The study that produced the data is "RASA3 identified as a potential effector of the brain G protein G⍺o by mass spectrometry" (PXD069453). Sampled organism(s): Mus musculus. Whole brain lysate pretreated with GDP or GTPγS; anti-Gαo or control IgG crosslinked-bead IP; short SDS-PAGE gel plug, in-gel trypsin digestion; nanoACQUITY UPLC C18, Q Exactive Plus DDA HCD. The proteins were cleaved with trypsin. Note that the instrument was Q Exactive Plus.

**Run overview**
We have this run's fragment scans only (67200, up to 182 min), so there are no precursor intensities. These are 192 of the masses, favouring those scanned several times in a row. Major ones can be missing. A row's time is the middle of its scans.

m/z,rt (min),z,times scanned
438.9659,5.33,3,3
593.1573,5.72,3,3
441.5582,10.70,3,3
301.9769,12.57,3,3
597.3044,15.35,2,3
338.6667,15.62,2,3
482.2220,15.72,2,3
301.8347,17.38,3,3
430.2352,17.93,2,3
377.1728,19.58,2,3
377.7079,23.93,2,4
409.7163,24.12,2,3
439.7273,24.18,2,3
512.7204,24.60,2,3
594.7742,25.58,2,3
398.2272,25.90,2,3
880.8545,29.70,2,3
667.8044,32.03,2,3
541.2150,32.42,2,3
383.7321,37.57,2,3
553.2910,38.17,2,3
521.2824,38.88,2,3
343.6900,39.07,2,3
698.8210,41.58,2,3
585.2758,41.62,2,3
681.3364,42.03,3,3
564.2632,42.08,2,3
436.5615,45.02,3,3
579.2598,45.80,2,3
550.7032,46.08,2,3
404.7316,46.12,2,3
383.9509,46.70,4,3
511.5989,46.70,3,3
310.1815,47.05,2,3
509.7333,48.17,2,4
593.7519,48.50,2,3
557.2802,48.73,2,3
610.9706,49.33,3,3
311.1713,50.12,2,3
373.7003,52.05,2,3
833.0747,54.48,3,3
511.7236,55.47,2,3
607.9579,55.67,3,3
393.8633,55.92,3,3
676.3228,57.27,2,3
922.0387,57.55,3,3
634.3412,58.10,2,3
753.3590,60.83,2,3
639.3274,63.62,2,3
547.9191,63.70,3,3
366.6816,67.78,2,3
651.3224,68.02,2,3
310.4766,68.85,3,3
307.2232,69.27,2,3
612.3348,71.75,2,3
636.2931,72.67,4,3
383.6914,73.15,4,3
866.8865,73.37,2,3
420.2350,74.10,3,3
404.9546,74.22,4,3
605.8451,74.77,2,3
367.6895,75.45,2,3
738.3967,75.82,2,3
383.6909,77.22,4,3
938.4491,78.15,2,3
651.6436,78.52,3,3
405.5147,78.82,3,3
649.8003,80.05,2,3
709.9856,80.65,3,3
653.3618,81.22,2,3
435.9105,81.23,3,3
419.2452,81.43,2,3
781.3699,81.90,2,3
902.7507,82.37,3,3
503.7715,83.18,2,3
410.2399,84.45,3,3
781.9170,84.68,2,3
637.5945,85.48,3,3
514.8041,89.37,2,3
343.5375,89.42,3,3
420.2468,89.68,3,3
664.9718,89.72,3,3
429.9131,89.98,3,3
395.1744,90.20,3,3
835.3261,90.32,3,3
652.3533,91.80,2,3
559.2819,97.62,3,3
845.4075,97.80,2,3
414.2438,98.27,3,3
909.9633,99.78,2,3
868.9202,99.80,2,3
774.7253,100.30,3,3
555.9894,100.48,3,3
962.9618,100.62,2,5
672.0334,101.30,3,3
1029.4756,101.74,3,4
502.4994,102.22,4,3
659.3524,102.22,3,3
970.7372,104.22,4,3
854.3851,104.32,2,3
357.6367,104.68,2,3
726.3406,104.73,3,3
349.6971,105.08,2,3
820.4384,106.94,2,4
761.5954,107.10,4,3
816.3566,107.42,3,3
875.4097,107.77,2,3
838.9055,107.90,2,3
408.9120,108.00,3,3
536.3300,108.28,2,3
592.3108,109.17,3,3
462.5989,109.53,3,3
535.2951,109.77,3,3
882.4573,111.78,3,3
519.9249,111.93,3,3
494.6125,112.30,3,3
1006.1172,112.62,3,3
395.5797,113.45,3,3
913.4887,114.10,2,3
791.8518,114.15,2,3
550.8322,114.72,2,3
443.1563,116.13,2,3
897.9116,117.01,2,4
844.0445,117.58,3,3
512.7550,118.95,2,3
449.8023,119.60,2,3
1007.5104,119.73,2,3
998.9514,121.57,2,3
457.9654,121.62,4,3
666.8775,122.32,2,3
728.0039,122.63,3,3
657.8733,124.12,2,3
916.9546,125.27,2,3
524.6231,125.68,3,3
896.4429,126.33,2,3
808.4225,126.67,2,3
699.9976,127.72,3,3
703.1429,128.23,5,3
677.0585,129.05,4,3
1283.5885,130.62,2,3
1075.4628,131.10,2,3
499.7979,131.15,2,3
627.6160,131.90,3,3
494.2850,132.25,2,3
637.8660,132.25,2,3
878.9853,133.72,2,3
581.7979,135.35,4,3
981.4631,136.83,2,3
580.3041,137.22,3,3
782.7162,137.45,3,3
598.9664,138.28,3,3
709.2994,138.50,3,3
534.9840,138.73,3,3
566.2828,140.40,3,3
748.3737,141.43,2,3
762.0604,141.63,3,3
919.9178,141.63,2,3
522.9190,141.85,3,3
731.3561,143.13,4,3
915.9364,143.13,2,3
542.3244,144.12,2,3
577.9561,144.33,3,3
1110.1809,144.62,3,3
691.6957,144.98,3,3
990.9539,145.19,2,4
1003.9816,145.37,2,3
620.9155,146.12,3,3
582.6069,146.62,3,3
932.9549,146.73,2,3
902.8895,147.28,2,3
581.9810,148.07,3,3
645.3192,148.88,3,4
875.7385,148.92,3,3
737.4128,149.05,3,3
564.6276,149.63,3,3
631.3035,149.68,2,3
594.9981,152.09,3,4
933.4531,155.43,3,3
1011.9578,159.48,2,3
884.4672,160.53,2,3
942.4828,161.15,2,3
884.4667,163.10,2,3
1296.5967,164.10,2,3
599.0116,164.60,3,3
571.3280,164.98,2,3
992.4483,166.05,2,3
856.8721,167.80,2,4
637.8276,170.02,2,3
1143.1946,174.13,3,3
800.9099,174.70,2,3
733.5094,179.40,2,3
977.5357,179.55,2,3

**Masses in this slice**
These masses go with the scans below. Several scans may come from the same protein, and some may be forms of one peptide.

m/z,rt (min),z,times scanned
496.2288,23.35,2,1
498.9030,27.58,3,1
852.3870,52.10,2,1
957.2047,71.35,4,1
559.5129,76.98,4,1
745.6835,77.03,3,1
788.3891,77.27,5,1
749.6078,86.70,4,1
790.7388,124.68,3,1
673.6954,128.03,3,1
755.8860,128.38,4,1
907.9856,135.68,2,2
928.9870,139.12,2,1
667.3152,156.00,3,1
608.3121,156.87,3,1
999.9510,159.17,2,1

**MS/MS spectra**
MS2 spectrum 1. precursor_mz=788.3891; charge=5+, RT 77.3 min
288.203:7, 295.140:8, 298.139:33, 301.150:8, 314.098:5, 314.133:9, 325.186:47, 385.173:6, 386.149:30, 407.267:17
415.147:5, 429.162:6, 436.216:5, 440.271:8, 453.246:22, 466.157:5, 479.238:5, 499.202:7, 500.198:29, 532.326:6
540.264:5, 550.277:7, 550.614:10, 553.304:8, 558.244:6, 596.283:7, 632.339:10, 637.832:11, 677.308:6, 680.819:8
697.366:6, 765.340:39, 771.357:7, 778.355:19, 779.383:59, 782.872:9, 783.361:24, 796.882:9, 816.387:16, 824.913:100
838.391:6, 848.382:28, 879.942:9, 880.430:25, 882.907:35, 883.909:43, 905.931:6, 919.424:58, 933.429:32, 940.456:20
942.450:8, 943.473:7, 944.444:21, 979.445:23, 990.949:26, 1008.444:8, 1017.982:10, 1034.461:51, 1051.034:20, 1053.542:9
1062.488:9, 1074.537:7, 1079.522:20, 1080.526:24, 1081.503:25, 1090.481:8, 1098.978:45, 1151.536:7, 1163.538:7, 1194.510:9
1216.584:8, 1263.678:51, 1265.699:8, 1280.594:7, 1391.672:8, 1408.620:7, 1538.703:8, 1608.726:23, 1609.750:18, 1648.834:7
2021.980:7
Possible sequences:
1) TQAEQEKEHPIESGMAAPVQQPC[+57.0215]QPILNEQEHRK - probable
Protein: Myosin phosphatase Rho-interacting protein (Mprip, Q5SWZ5)
Peak assignments:
301.150 → b3
325.186 → internal-PVQ
386.149 → internal-QPC[+57.0215]
440.271 → y3
453.246 → internal-PVQQ
550.277 → y13(3+)
550.614 → y13(3+) iso1
558.244 → b5
596.283 → internal-PC[+57.0215]QPI
632.339 → y10(2+)
697.366 → y5
782.872 → b14(2+)
816.387 → y13-17(2+)
824.913 → y13(2+)
848.382 → b15(2+)
879.942 → y14-18(2+)
880.430 → y14-17(2+)
883.909 → b16(2+)
919.424 → b17(2+)
940.456 → y7
944.444 → b8
1051.034 → y17(2+)
1053.542 → y8
1081.503 → b9
1263.678 → y10
1648.834 → y13

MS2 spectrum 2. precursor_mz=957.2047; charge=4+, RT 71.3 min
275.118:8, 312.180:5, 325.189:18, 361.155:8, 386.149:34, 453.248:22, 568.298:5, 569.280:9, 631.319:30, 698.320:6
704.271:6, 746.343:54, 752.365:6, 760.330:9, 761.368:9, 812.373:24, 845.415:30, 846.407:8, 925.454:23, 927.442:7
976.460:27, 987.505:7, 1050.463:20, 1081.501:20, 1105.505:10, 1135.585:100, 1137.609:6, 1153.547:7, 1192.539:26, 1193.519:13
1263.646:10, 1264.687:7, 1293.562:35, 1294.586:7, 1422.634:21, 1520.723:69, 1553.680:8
Possible sequences:
1) TQAEQEKEHPIESGM[+15.9949]AAPVQQPC[+57.0215]QPILNEQEHR - probable
Protein: Myosin phosphatase Rho-interacting protein (Mprip, Q5SWZ5)
Peak assignments:
312.180 → y2
325.189 → internal-PVQ
386.149 → internal-QPC[+57.0215]
453.248 → internal-PVQQ
568.298 → y9(2+)
569.280 → y4
698.320 → y5
752.365 → y12-17(2+)
812.373 → y6
925.454 → y7
1081.501 → b9
1135.585 → y9
1153.547 → b21(2+)
1263.646 → y10
1520.723 → y12

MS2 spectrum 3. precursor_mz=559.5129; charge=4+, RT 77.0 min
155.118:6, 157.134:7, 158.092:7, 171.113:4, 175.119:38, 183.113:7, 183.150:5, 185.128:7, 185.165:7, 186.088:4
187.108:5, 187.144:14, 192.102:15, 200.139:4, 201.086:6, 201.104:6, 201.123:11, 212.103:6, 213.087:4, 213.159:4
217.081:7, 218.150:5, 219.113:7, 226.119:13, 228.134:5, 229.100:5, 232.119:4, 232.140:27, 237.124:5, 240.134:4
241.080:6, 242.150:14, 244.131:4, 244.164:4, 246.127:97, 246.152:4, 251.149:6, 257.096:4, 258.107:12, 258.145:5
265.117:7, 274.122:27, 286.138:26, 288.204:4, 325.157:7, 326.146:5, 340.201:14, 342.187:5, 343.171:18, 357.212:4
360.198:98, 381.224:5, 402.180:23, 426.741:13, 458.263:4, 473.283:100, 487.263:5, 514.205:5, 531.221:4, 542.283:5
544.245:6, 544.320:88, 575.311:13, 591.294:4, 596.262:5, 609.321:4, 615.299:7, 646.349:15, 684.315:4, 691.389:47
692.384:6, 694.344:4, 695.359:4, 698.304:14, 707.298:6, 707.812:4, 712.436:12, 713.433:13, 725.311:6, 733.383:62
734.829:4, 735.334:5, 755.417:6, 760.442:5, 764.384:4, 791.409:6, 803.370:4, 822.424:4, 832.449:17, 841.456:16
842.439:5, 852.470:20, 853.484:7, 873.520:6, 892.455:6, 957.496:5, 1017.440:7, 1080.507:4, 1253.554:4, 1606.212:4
Possible sequences:
1) C[+57.0215]LQEAENKHSESMFALQGR - confident
Protein: Myosin phosphatase Rho-interacting protein (Mprip, Q5SWZ5)
Peak assignments:
157.134 → internal-AL-28
158.092 → y1-17
175.119 → y1
185.128 → internal-AL
186.088 → internal-QG
201.086 → internal-EA
217.081 → internal-SE
219.113 → internal-FA
232.140 → y2
242.150 → internal-LQ
246.127 → a2
258.107 → internal-QE
274.122 → b2
342.187 → y3-18
343.171 → y3-17
360.198 → y3
402.180 → b3
473.283 → y4
531.221 → b4
544.320 → y5
691.389 → y6
698.304 → b12-18(2+)
707.298 → b12(2+)
822.424 → y7
Probably mixed in: GDLVSAEIASR, 2+, precursor 559.30. Ions: b3 286.138, y5 575.311, y6 646.349, y7 733.383, y8 832.449

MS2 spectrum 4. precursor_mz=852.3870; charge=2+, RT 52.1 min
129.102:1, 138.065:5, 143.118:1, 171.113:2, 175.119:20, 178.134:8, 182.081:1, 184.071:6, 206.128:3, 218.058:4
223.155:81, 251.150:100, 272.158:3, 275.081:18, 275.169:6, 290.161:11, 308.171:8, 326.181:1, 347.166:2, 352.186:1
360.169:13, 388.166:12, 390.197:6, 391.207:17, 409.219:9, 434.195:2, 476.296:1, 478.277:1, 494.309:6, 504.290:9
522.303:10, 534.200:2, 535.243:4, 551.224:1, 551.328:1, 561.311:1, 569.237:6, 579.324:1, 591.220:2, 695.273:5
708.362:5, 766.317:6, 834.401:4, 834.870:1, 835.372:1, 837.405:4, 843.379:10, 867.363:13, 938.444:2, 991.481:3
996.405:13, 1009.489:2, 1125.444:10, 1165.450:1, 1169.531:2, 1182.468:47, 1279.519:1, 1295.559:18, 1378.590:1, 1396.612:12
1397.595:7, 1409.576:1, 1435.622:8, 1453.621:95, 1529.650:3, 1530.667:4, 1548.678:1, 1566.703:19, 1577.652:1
Possible sequences:
1) HLGTLGEETAC[+57.0215]TSGDR - confident
Protein: Myosin phosphatase Rho-interacting protein (Mprip, Q5SWZ5)
Peak assignments:
143.118 → internal-LG-28
171.113 → internal-LG
175.119 → y1
223.155 → a2
251.150 → b2
272.158 → internal-LGT
290.161 → b3-18
308.171 → b3
347.166 → y3
391.207 → b4-18
409.219 → b4
434.195 → y4
494.309 → a5
504.290 → b5-18
522.303 → b5
535.243 → y5
551.328 → a6
561.311 → b6-18
579.324 → b6
695.273 → y6
708.362 → b7
766.317 → y7
837.405 → b8
843.379 → precursor-18(2+)
867.363 → y8
938.444 → b9
991.481 → b10-18
996.405 → y9
1009.489 → b10
1125.444 → y10
1165.450 → y11-17
1169.531 → b11
1182.468 → y11
1295.559 → y12
1378.590 → y13-18
1396.612 → y13
1435.622 → y14-18
1453.621 → y14
1529.650 → b15
1530.667 → b15 iso1
1548.678 → y15-18
1566.703 → y15

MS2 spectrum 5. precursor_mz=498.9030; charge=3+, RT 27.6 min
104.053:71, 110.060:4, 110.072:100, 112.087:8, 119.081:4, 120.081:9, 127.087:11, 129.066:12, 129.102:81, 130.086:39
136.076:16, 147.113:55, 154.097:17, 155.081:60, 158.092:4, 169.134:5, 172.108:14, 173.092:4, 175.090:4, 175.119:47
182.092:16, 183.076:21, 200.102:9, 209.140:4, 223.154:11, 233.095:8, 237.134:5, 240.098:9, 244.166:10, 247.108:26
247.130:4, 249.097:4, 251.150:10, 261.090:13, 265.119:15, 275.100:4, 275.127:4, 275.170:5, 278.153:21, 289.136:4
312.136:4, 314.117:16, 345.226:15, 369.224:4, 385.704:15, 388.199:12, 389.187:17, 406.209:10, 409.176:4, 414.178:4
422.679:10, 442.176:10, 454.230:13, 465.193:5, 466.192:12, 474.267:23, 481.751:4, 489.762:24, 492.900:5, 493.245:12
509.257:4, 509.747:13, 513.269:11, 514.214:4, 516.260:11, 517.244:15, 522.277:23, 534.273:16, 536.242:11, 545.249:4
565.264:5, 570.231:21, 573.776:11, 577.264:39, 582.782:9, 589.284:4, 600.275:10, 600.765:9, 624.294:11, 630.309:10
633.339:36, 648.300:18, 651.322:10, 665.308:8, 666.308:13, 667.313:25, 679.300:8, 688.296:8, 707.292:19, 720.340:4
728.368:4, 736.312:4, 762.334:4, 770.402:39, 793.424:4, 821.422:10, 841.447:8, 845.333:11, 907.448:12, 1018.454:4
Possible sequences:
1) QAMEQHHVQQMK - confident
Protein: Myosin phosphatase Rho-interacting protein (Mprip, Q5SWZ5)
Peak assignments:
104.053 → imm. M
110.072 → imm. H
129.102 → y1-18
130.086 → y1-17
147.113 → y1
172.108 → a2
182.092 → b2-18
183.076 → b2-17
200.102 → b2
209.140 → internal-HV-28
233.095 → internal-ME-28
237.134 → internal-HV
247.130 → internal-HH-28
261.090 → internal-ME
275.127 → internal-HH
278.153 → y2
314.117 → b3-17
385.704 → y6(2+)
388.199 → y3-18
389.187 → y3-17
406.209 → y3
422.679 → b7-18(2+)
442.176 → b4-18
454.230 → y7(2+)
492.900 → precursor-18(3+)
509.747 → y8-17(2+)
516.260 → y4-18
517.244 → y4-17
534.273 → y4
536.242 → b9-18(2+)
545.249 → b9(2+)
570.231 → b5-18
573.776 → y9-18(2+)
582.782 → y9(2+)
600.275 → b10-18(2+)
600.765 → b10-17(2+)
633.339 → y5
648.300 → y10(2+)
707.292 → b6-18
770.402 → y6
845.333 → b7-17
907.448 → y7
Probably mixed in: HLRDEGLR, 2+, precursor 498.27. Ions: y1 175.119, b2 251.150, y3 345.226, y4 474.267, b4 522.277, b5 651.322, b7 821.422

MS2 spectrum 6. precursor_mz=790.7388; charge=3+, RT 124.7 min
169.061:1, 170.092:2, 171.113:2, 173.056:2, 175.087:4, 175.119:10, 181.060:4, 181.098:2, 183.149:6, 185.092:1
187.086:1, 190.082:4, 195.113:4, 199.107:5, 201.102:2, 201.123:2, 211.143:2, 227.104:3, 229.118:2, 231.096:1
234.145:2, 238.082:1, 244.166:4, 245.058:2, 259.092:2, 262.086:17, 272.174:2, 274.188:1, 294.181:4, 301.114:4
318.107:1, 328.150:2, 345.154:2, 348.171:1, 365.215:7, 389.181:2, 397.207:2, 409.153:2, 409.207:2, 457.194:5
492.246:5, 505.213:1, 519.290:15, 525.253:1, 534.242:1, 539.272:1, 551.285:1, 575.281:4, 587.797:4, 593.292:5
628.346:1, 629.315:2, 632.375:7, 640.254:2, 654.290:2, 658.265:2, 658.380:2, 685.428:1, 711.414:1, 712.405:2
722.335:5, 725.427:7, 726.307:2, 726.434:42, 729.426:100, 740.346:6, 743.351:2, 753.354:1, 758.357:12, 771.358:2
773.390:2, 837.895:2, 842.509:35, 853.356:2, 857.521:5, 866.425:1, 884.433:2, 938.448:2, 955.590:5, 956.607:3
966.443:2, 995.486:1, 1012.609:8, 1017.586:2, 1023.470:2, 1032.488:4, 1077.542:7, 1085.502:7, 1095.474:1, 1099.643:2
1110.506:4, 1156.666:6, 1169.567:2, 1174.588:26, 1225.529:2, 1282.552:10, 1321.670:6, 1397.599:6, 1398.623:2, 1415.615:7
Possible sequences:
1) EPLSTTEPTEEGSGILPLGSVTR - confident
Protein: Myosin phosphatase Rho-interacting protein (Mprip, Q5SWZ5)
Peak assignments:
171.113 → internal-GI
175.119 → y1
183.149 → internal-PL-28
199.107 → a2
201.123 → internal-LS
211.143 → internal-PL
227.104 → b2
231.096 → internal-TE
259.092 → internal-EE
328.150 → internal-TEP
365.215 → y7(2+)
409.207 → b4-18
457.194 → internal-EPTE
519.290 → y5
629.315 → b6
632.375 → y6
711.414 → y7-18
712.405 → y7-17
729.426 → y7
740.346 → b7-18
758.357 → b7
842.509 → y8
938.448 → b9-18
955.590 → y9
1012.609 → y10
1085.502 → b10
1099.643 → y11
1156.666 → y12
1397.599 → b14-18
1415.615 → b14

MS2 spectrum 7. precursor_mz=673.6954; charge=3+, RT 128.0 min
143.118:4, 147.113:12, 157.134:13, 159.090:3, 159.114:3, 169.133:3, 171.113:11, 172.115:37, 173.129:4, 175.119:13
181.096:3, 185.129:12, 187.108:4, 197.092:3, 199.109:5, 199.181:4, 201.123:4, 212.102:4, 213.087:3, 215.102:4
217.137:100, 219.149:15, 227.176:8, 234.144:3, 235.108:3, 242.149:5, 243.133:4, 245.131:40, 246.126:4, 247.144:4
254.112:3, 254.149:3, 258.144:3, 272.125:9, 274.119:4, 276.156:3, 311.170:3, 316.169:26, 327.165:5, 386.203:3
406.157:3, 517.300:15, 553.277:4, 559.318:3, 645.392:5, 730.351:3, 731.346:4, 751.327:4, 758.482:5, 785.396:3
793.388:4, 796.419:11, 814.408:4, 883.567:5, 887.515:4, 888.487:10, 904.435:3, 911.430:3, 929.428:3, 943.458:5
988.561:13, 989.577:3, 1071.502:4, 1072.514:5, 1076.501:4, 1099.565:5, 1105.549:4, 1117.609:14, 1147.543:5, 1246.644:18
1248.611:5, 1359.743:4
Possible sequences:
1) MIALGSSLEETEIKLQEK - confident
Protein: Myosin phosphatase Rho-interacting protein (Mprip, Q5SWZ5)
Peak assignments:
143.118 → internal-LG-28
147.113 → y1
157.134 → internal-IA-28
171.113 → internal-LG
173.129 → internal-SL-28
185.129 → internal-IA
201.123 → internal-SL
217.137 → a2
242.149 → internal-LQ
243.133 → internal-LE
245.131 → b2
258.144 → y2-18
276.156 → y2
316.169 → b3
386.203 → y3-18
517.300 → y4
559.318 → y9(2+)
645.392 → y5
758.482 → y6
887.515 → y7
988.561 → y8
1117.609 → y9
1246.644 → y10
1359.743 → y11

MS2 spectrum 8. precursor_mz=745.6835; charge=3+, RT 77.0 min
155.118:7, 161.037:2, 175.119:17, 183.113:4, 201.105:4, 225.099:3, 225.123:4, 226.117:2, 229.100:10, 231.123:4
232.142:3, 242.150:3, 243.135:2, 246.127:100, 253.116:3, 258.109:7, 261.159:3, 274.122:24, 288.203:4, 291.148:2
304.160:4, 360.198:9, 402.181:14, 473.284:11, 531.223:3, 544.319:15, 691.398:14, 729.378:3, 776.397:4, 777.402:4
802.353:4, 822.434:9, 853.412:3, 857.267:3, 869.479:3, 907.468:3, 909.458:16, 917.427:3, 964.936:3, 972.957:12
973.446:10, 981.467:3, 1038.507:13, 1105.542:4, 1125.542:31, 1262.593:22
Same neutral mass as scan 3, in a different charge state and at about the same time. Shared peaks include that scan's b4, y1, y2, y3, y4, y5, y6 and y7.
Possible sequences:
1) C[+57.0215]LQEAENKHSESMFALQGR - confident
Protein: Myosin phosphatase Rho-interacting protein (Mprip, Q5SWZ5)
Peak assignments:
175.119 → y1
225.099 → internal-HS
232.142 → y2
242.150 → internal-LQ
246.127 → a2
258.109 → internal-QE
274.122 → b2
360.198 → y3
402.181 → b3
473.284 → y4
531.223 → b4
544.319 → y5
691.398 → y6
822.434 → y7
909.458 → y8
917.427 → y16(2+)
972.957 → y17-17(2+)
973.446 → b8
981.467 → y17(2+)
1038.507 → y9
1125.542 → y10
1262.593 → y11

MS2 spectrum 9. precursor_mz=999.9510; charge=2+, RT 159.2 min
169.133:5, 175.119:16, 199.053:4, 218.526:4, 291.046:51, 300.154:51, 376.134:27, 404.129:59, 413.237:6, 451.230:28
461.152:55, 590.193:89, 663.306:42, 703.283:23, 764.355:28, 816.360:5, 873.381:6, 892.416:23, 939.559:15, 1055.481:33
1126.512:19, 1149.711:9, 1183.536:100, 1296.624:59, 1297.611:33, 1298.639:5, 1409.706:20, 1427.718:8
Possible sequences:
1) C[+39.9949]M[+15.9949]LGEILGAYQTPDFER - probable
Protein: Myosin phosphatase Rho-interacting protein (Mprip, Q5SWZ5)
Peak assignments:
175.119 → y1
291.046 → b2
300.154 → internal-LGE
376.134 → a3
404.129 → b3
413.237 → internal-LGEI
451.230 → y3
461.152 → b4
590.193 → b5
663.306 → y5
703.283 → b6
764.355 → y6
816.360 → b7
873.381 → b8
892.416 → y7
1055.481 → y8
1126.512 → y9
1183.536 → y10
1296.624 → y11
1409.706 → y12

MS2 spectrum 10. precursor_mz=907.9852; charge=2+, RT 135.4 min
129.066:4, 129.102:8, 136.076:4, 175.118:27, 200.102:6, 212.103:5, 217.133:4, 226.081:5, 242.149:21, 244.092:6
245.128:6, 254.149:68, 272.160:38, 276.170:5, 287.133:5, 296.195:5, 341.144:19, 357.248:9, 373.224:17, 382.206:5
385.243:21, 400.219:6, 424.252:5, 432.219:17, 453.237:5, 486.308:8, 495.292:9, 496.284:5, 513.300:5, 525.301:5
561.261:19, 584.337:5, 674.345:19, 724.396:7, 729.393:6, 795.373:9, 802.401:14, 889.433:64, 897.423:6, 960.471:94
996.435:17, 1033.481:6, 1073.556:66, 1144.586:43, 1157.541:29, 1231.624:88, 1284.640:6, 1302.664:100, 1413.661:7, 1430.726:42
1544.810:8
Possible sequences:
1) ASLLQASALASQLEQER - confident
Protein: Myosin phosphatase Rho-interacting protein (Mprip, Q5SWZ5)
Peak assignments:
175.118 → y1
200.102 → internal-QA
242.149 → internal-LQ
254.149 → b3-18
272.160 → b3
287.133 → y2-17
357.248 → a4
385.243 → b4
400.219 → internal-LQAS
432.219 → y3
495.292 → b5-18
513.300 → b5
561.261 → y4
584.337 → b6
674.345 → y5
724.396 → b8-18
802.401 → y6
889.433 → y7
960.471 → y8
1073.556 → y9
1144.586 → y10
1231.624 → y11
1284.640 → y12-18
1302.664 → y12
1430.726 → y13

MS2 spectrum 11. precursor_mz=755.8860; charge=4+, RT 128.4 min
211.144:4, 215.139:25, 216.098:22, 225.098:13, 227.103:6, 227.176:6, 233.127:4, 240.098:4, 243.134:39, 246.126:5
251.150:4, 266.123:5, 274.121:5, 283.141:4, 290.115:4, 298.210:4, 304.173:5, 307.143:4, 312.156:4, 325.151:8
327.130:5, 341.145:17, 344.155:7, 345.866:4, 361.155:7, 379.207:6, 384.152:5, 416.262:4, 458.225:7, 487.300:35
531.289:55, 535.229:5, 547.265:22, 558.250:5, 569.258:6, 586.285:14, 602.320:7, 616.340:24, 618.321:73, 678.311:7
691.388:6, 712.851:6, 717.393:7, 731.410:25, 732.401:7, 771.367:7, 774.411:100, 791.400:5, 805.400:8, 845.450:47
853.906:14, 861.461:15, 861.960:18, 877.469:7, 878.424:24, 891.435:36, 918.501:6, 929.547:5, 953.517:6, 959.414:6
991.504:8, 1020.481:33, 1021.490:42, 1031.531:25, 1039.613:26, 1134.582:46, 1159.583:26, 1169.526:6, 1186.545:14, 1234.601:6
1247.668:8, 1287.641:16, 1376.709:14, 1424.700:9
Possible sequences:
1) LESQQGQSQEALLALHQQWAGTEAQLR - confident
Protein: Myosin phosphatase Rho-interacting protein (Mprip, Q5SWZ5)
Peak assignments:
215.139 → a2
243.134 → b2
312.156 → b3-18
344.155 → internal-SQQ
379.207 → internal-LHQ
416.262 → y3
458.225 → b4
487.300 → y4
569.258 → b5-17
586.285 → b5
616.340 → y5
712.851 → y12(2+)
717.393 → y6
771.367 → b7
774.411 → y7
845.450 → y8
861.461 → y15(2+)
861.960 → y15(2+) iso1
953.517 → y17(2+)
1031.531 → y9
1159.583 → y10
1169.526 → b11-17
1186.545 → b11
1287.641 → y11
1424.700 → y12

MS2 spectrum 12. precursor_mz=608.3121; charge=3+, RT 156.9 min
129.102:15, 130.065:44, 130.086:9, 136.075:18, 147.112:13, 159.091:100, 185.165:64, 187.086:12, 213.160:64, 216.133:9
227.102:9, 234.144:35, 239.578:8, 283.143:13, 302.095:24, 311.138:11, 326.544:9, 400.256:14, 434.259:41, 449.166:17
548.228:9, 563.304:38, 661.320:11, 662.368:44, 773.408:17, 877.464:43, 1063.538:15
Possible sequences:
1) VLVN[+0.9840]GEFWSQVESLSK - probable
Protein: Myosin phosphatase Rho-interacting protein (Mprip, Q5SWZ5)
Peak assignments:
129.102 → y1-18
130.086 → y1-17
147.112 → y1
159.091 → imm. W
185.165 → a2
213.160 → b2
216.133 → y2-18
234.144 → y2
302.095 → internal-N[+0.9840]GE
434.259 → y4
449.166 → internal-N[+0.9840]GEF
563.304 → y5
661.320 → y11-18(2+)
662.368 → y6
773.408 → y7-17
877.464 → y8
1063.538 → y9

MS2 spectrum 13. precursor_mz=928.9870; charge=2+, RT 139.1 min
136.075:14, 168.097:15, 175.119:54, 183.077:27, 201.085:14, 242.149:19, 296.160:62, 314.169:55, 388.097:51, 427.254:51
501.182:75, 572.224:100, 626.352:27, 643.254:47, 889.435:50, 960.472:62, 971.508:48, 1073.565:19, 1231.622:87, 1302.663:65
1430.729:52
Against scan 10, the neutral mass is about 42.00 Da heavier. Shared peaks include that scan's y1, y7, y8, y9, y11, y12 and y13. Moved by the same mass: scan 10's b3 to 314.169, b4 to 427.254, b6 to 626.352.
Possible sequences:
1) [+42.0106]-ASLLQASALASQLEQER - probable
Protein: Myosin phosphatase Rho-interacting protein (Mprip, Q5SWZ5)
Peak assignments:
175.119 → y1
183.077 → b2-18
201.085 → b2
242.149 → internal-LQ
296.160 → b3-18
314.169 → b3
427.254 → b4
626.352 → b6
889.435 → y7
960.472 → y8
1073.565 → y9
1231.622 → y11
1302.663 → y12
1430.729 → y13

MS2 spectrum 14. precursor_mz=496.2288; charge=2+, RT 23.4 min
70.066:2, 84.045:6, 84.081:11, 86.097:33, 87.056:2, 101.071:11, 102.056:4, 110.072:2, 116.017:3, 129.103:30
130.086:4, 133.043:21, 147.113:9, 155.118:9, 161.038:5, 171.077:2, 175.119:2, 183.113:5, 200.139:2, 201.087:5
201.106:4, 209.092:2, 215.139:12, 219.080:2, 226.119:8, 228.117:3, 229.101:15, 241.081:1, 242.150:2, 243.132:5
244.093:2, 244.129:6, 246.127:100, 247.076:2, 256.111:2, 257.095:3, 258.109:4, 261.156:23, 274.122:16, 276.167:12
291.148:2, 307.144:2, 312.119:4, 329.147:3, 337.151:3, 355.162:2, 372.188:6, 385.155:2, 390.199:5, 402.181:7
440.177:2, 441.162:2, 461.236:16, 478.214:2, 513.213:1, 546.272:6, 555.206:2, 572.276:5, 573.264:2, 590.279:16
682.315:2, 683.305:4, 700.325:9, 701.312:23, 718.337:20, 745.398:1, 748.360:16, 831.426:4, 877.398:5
Possible sequences:
1) C[+57.0215]LQEAENK - confident
Protein: Myosin phosphatase Rho-interacting protein (Mprip, Q5SWZ5)
Peak assignments:
84.045 → imm. E-18
84.081 → imm. K-17
86.097 → imm. L/I
87.056 → imm. N
101.071 → imm. Q
102.056 → imm. E
129.103 → y1-18
130.086 → y1-17
133.043 → a1
147.113 → y1
201.087 → internal-EA
242.150 → internal-LQ
244.093 → internal-EN
244.129 → y2-17
246.127 → a2
256.111 → b2-18
258.109 → internal-QE
261.156 → y2
274.122 → b2
329.147 → internal-QEA
372.188 → y3-18
385.155 → b3-17
390.199 → y3
402.181 → b3
461.236 → y4
513.213 → b4-18
590.279 → y5
700.325 → y6-18
701.312 → y6-17
718.337 → y6
831.426 → y7

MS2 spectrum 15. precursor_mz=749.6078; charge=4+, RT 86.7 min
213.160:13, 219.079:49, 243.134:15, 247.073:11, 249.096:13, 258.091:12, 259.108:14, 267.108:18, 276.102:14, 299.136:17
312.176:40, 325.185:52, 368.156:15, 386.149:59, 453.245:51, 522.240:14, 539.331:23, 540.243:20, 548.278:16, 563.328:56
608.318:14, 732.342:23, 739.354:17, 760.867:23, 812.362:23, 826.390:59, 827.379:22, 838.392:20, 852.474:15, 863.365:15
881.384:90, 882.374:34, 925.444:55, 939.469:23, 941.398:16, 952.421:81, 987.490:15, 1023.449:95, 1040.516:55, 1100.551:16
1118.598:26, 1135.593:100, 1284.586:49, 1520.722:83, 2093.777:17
Compared with scan 2, the neutral mass is about 830.39 Da lighter. Shared peaks include that scan's y2, y6, y7, y9 and y12.
Possible sequences:
1) EHPIESGMAAPVQQPC[+57.0215]QPILNEQEHR - probable
Protein: Myosin phosphatase Rho-interacting protein (Mprip, Q5SWZ5)
Peak assignments:
243.134 → internal-IE
249.096 → b2-18
258.091 → internal-PC[+57.0215]
267.108 → b2
276.102 → internal-SGM
312.176 → y2
325.185 → internal-PVQ
386.149 → internal-QPC[+57.0215]
453.245 → internal-PVQQ
732.342 → b7-18
760.867 → y12(2+)
812.362 → y6
863.365 → b8-18
881.384 → b8
925.444 → y7
952.421 → b9
1023.449 → b10
1135.593 → y9
1520.722 → y12

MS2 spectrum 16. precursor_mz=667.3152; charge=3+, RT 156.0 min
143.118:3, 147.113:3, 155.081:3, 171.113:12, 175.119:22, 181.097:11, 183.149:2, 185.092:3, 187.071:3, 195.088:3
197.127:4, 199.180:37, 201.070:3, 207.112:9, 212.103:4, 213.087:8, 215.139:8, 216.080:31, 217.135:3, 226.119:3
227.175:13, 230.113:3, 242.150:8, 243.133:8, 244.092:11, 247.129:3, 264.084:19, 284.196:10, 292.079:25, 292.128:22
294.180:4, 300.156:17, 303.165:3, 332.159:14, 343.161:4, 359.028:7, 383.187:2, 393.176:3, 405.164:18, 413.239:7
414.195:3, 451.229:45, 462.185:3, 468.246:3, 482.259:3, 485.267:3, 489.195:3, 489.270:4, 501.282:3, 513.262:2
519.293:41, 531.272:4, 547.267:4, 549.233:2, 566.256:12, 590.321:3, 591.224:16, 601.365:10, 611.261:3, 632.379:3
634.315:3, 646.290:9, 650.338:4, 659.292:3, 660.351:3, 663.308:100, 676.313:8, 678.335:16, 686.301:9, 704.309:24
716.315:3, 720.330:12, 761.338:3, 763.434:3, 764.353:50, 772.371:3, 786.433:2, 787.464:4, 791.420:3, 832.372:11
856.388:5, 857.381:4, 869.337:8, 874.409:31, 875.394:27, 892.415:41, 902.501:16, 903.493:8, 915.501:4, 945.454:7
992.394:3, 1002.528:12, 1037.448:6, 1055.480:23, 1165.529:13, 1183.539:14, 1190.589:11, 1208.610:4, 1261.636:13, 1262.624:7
Against scan 9, this peptide measures about 1.04 Da heavier. Recurring here: scan 9's y1, y3, y5, y6, y7, y8 and y10. Moved by the same mass: scan 9's b2 to 292.079, b3 to 405.164, b4 to 462.185, b5 to 591.224, b6 to 704.309.
Possible sequences:
1) C[+57.0215]MLGEILGAYQTPDFER - confident
Protein: Myosin phosphatase Rho-interacting protein (Mprip, Q5SWZ5)
Peak assignments:
143.118 → internal-LG-28
171.113 → internal-LG
175.119 → y1
185.092 → internal-PD-28
187.071 → internal-GE
199.180 → internal-IL-28
212.103 → internal-QT-18
213.087 → internal-PD
215.139 → internal-EI-28
226.119 → y3(2+)
227.175 → internal-IL
230.113 → internal-QT
242.150 → internal-LGA
243.133 → internal-EI
264.084 → a2
284.196 → internal-ILG
292.079 → b2
292.128 → internal-YQ
300.156 → internal-LGE
332.159 → y5(2+)
393.176 → internal-YQT
405.164 → b3
413.239 → internal-LGEI
451.229 → y3
462.185 → b4
489.195 → internal-PDFE
549.233 → y4-17
566.256 → y4
591.224 → b5
646.290 → y5-17
663.308 → y5
676.313 → a6
686.301 → b6-18
704.309 → b6
764.353 → y6
874.409 → b8
875.394 → y7-17
892.415 → y7
945.454 → b9
1055.480 → y8
1165.529 → y10-18
1183.539 → y10

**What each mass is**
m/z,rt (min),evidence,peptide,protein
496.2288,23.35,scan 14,C[+57.0215]LQEAENK,Mprip
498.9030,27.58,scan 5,QAMEQHHVQQMK,Mprip
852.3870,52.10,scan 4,HLGTLGEETAC[+57.0215]TSGDR,Mprip
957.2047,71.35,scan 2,TQAEQEKEHPIESGM[+15.9949]AAPVQQPC[+57.0215]QPILNEQEHR,Mprip
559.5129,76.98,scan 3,C[+57.0215]LQEAENKHSESMFALQGR,Mprip
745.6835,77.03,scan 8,C[+57.0215]LQEAENKHSESMFALQGR,Mprip
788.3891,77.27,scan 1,TQAEQEKEHPIESGMAAPVQQPC[+57.0215]QPILNEQEHRK,Mprip
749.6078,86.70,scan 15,EHPIESGMAAPVQQPC[+57.0215]QPILNEQEHR,Mprip
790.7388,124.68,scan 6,EPLSTTEPTEEGSGILPLGSVTR,Mprip
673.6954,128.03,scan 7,MIALGSSLEETEIKLQEK,Mprip
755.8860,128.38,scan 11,LESQQGQSQEALLALHQQWAGTEAQLR,Mprip
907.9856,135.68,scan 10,ASLLQASALASQLEQER,Mprip
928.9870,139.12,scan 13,[+42.0106]-ASLLQASALASQLEQER,Mprip
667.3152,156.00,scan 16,C[+57.0215]MLGEILGAYQTPDFER,Mprip
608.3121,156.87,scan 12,VLVN[+0.9840]GEFWSQVESLSK,Mprip
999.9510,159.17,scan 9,C[+39.9949]M[+15.9949]LGEILGAYQTPDFER,Mprip

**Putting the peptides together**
- Scans 1, 2, 3, 4, 5, 6, 7, 8, 9, 10, 11, 12, 13, 14, 15 and 16: 13 peptides of Myosin phosphatase Rho-interacting protein (Mprip, Q5SWZ5). These scans cover residues 1040-1057, 1074-1096, 1244-1270, 1275-1291, 1370-1403, 1465-1496, 1548-1564, 1772-1790 and 1828-1839 of its 2269 residues.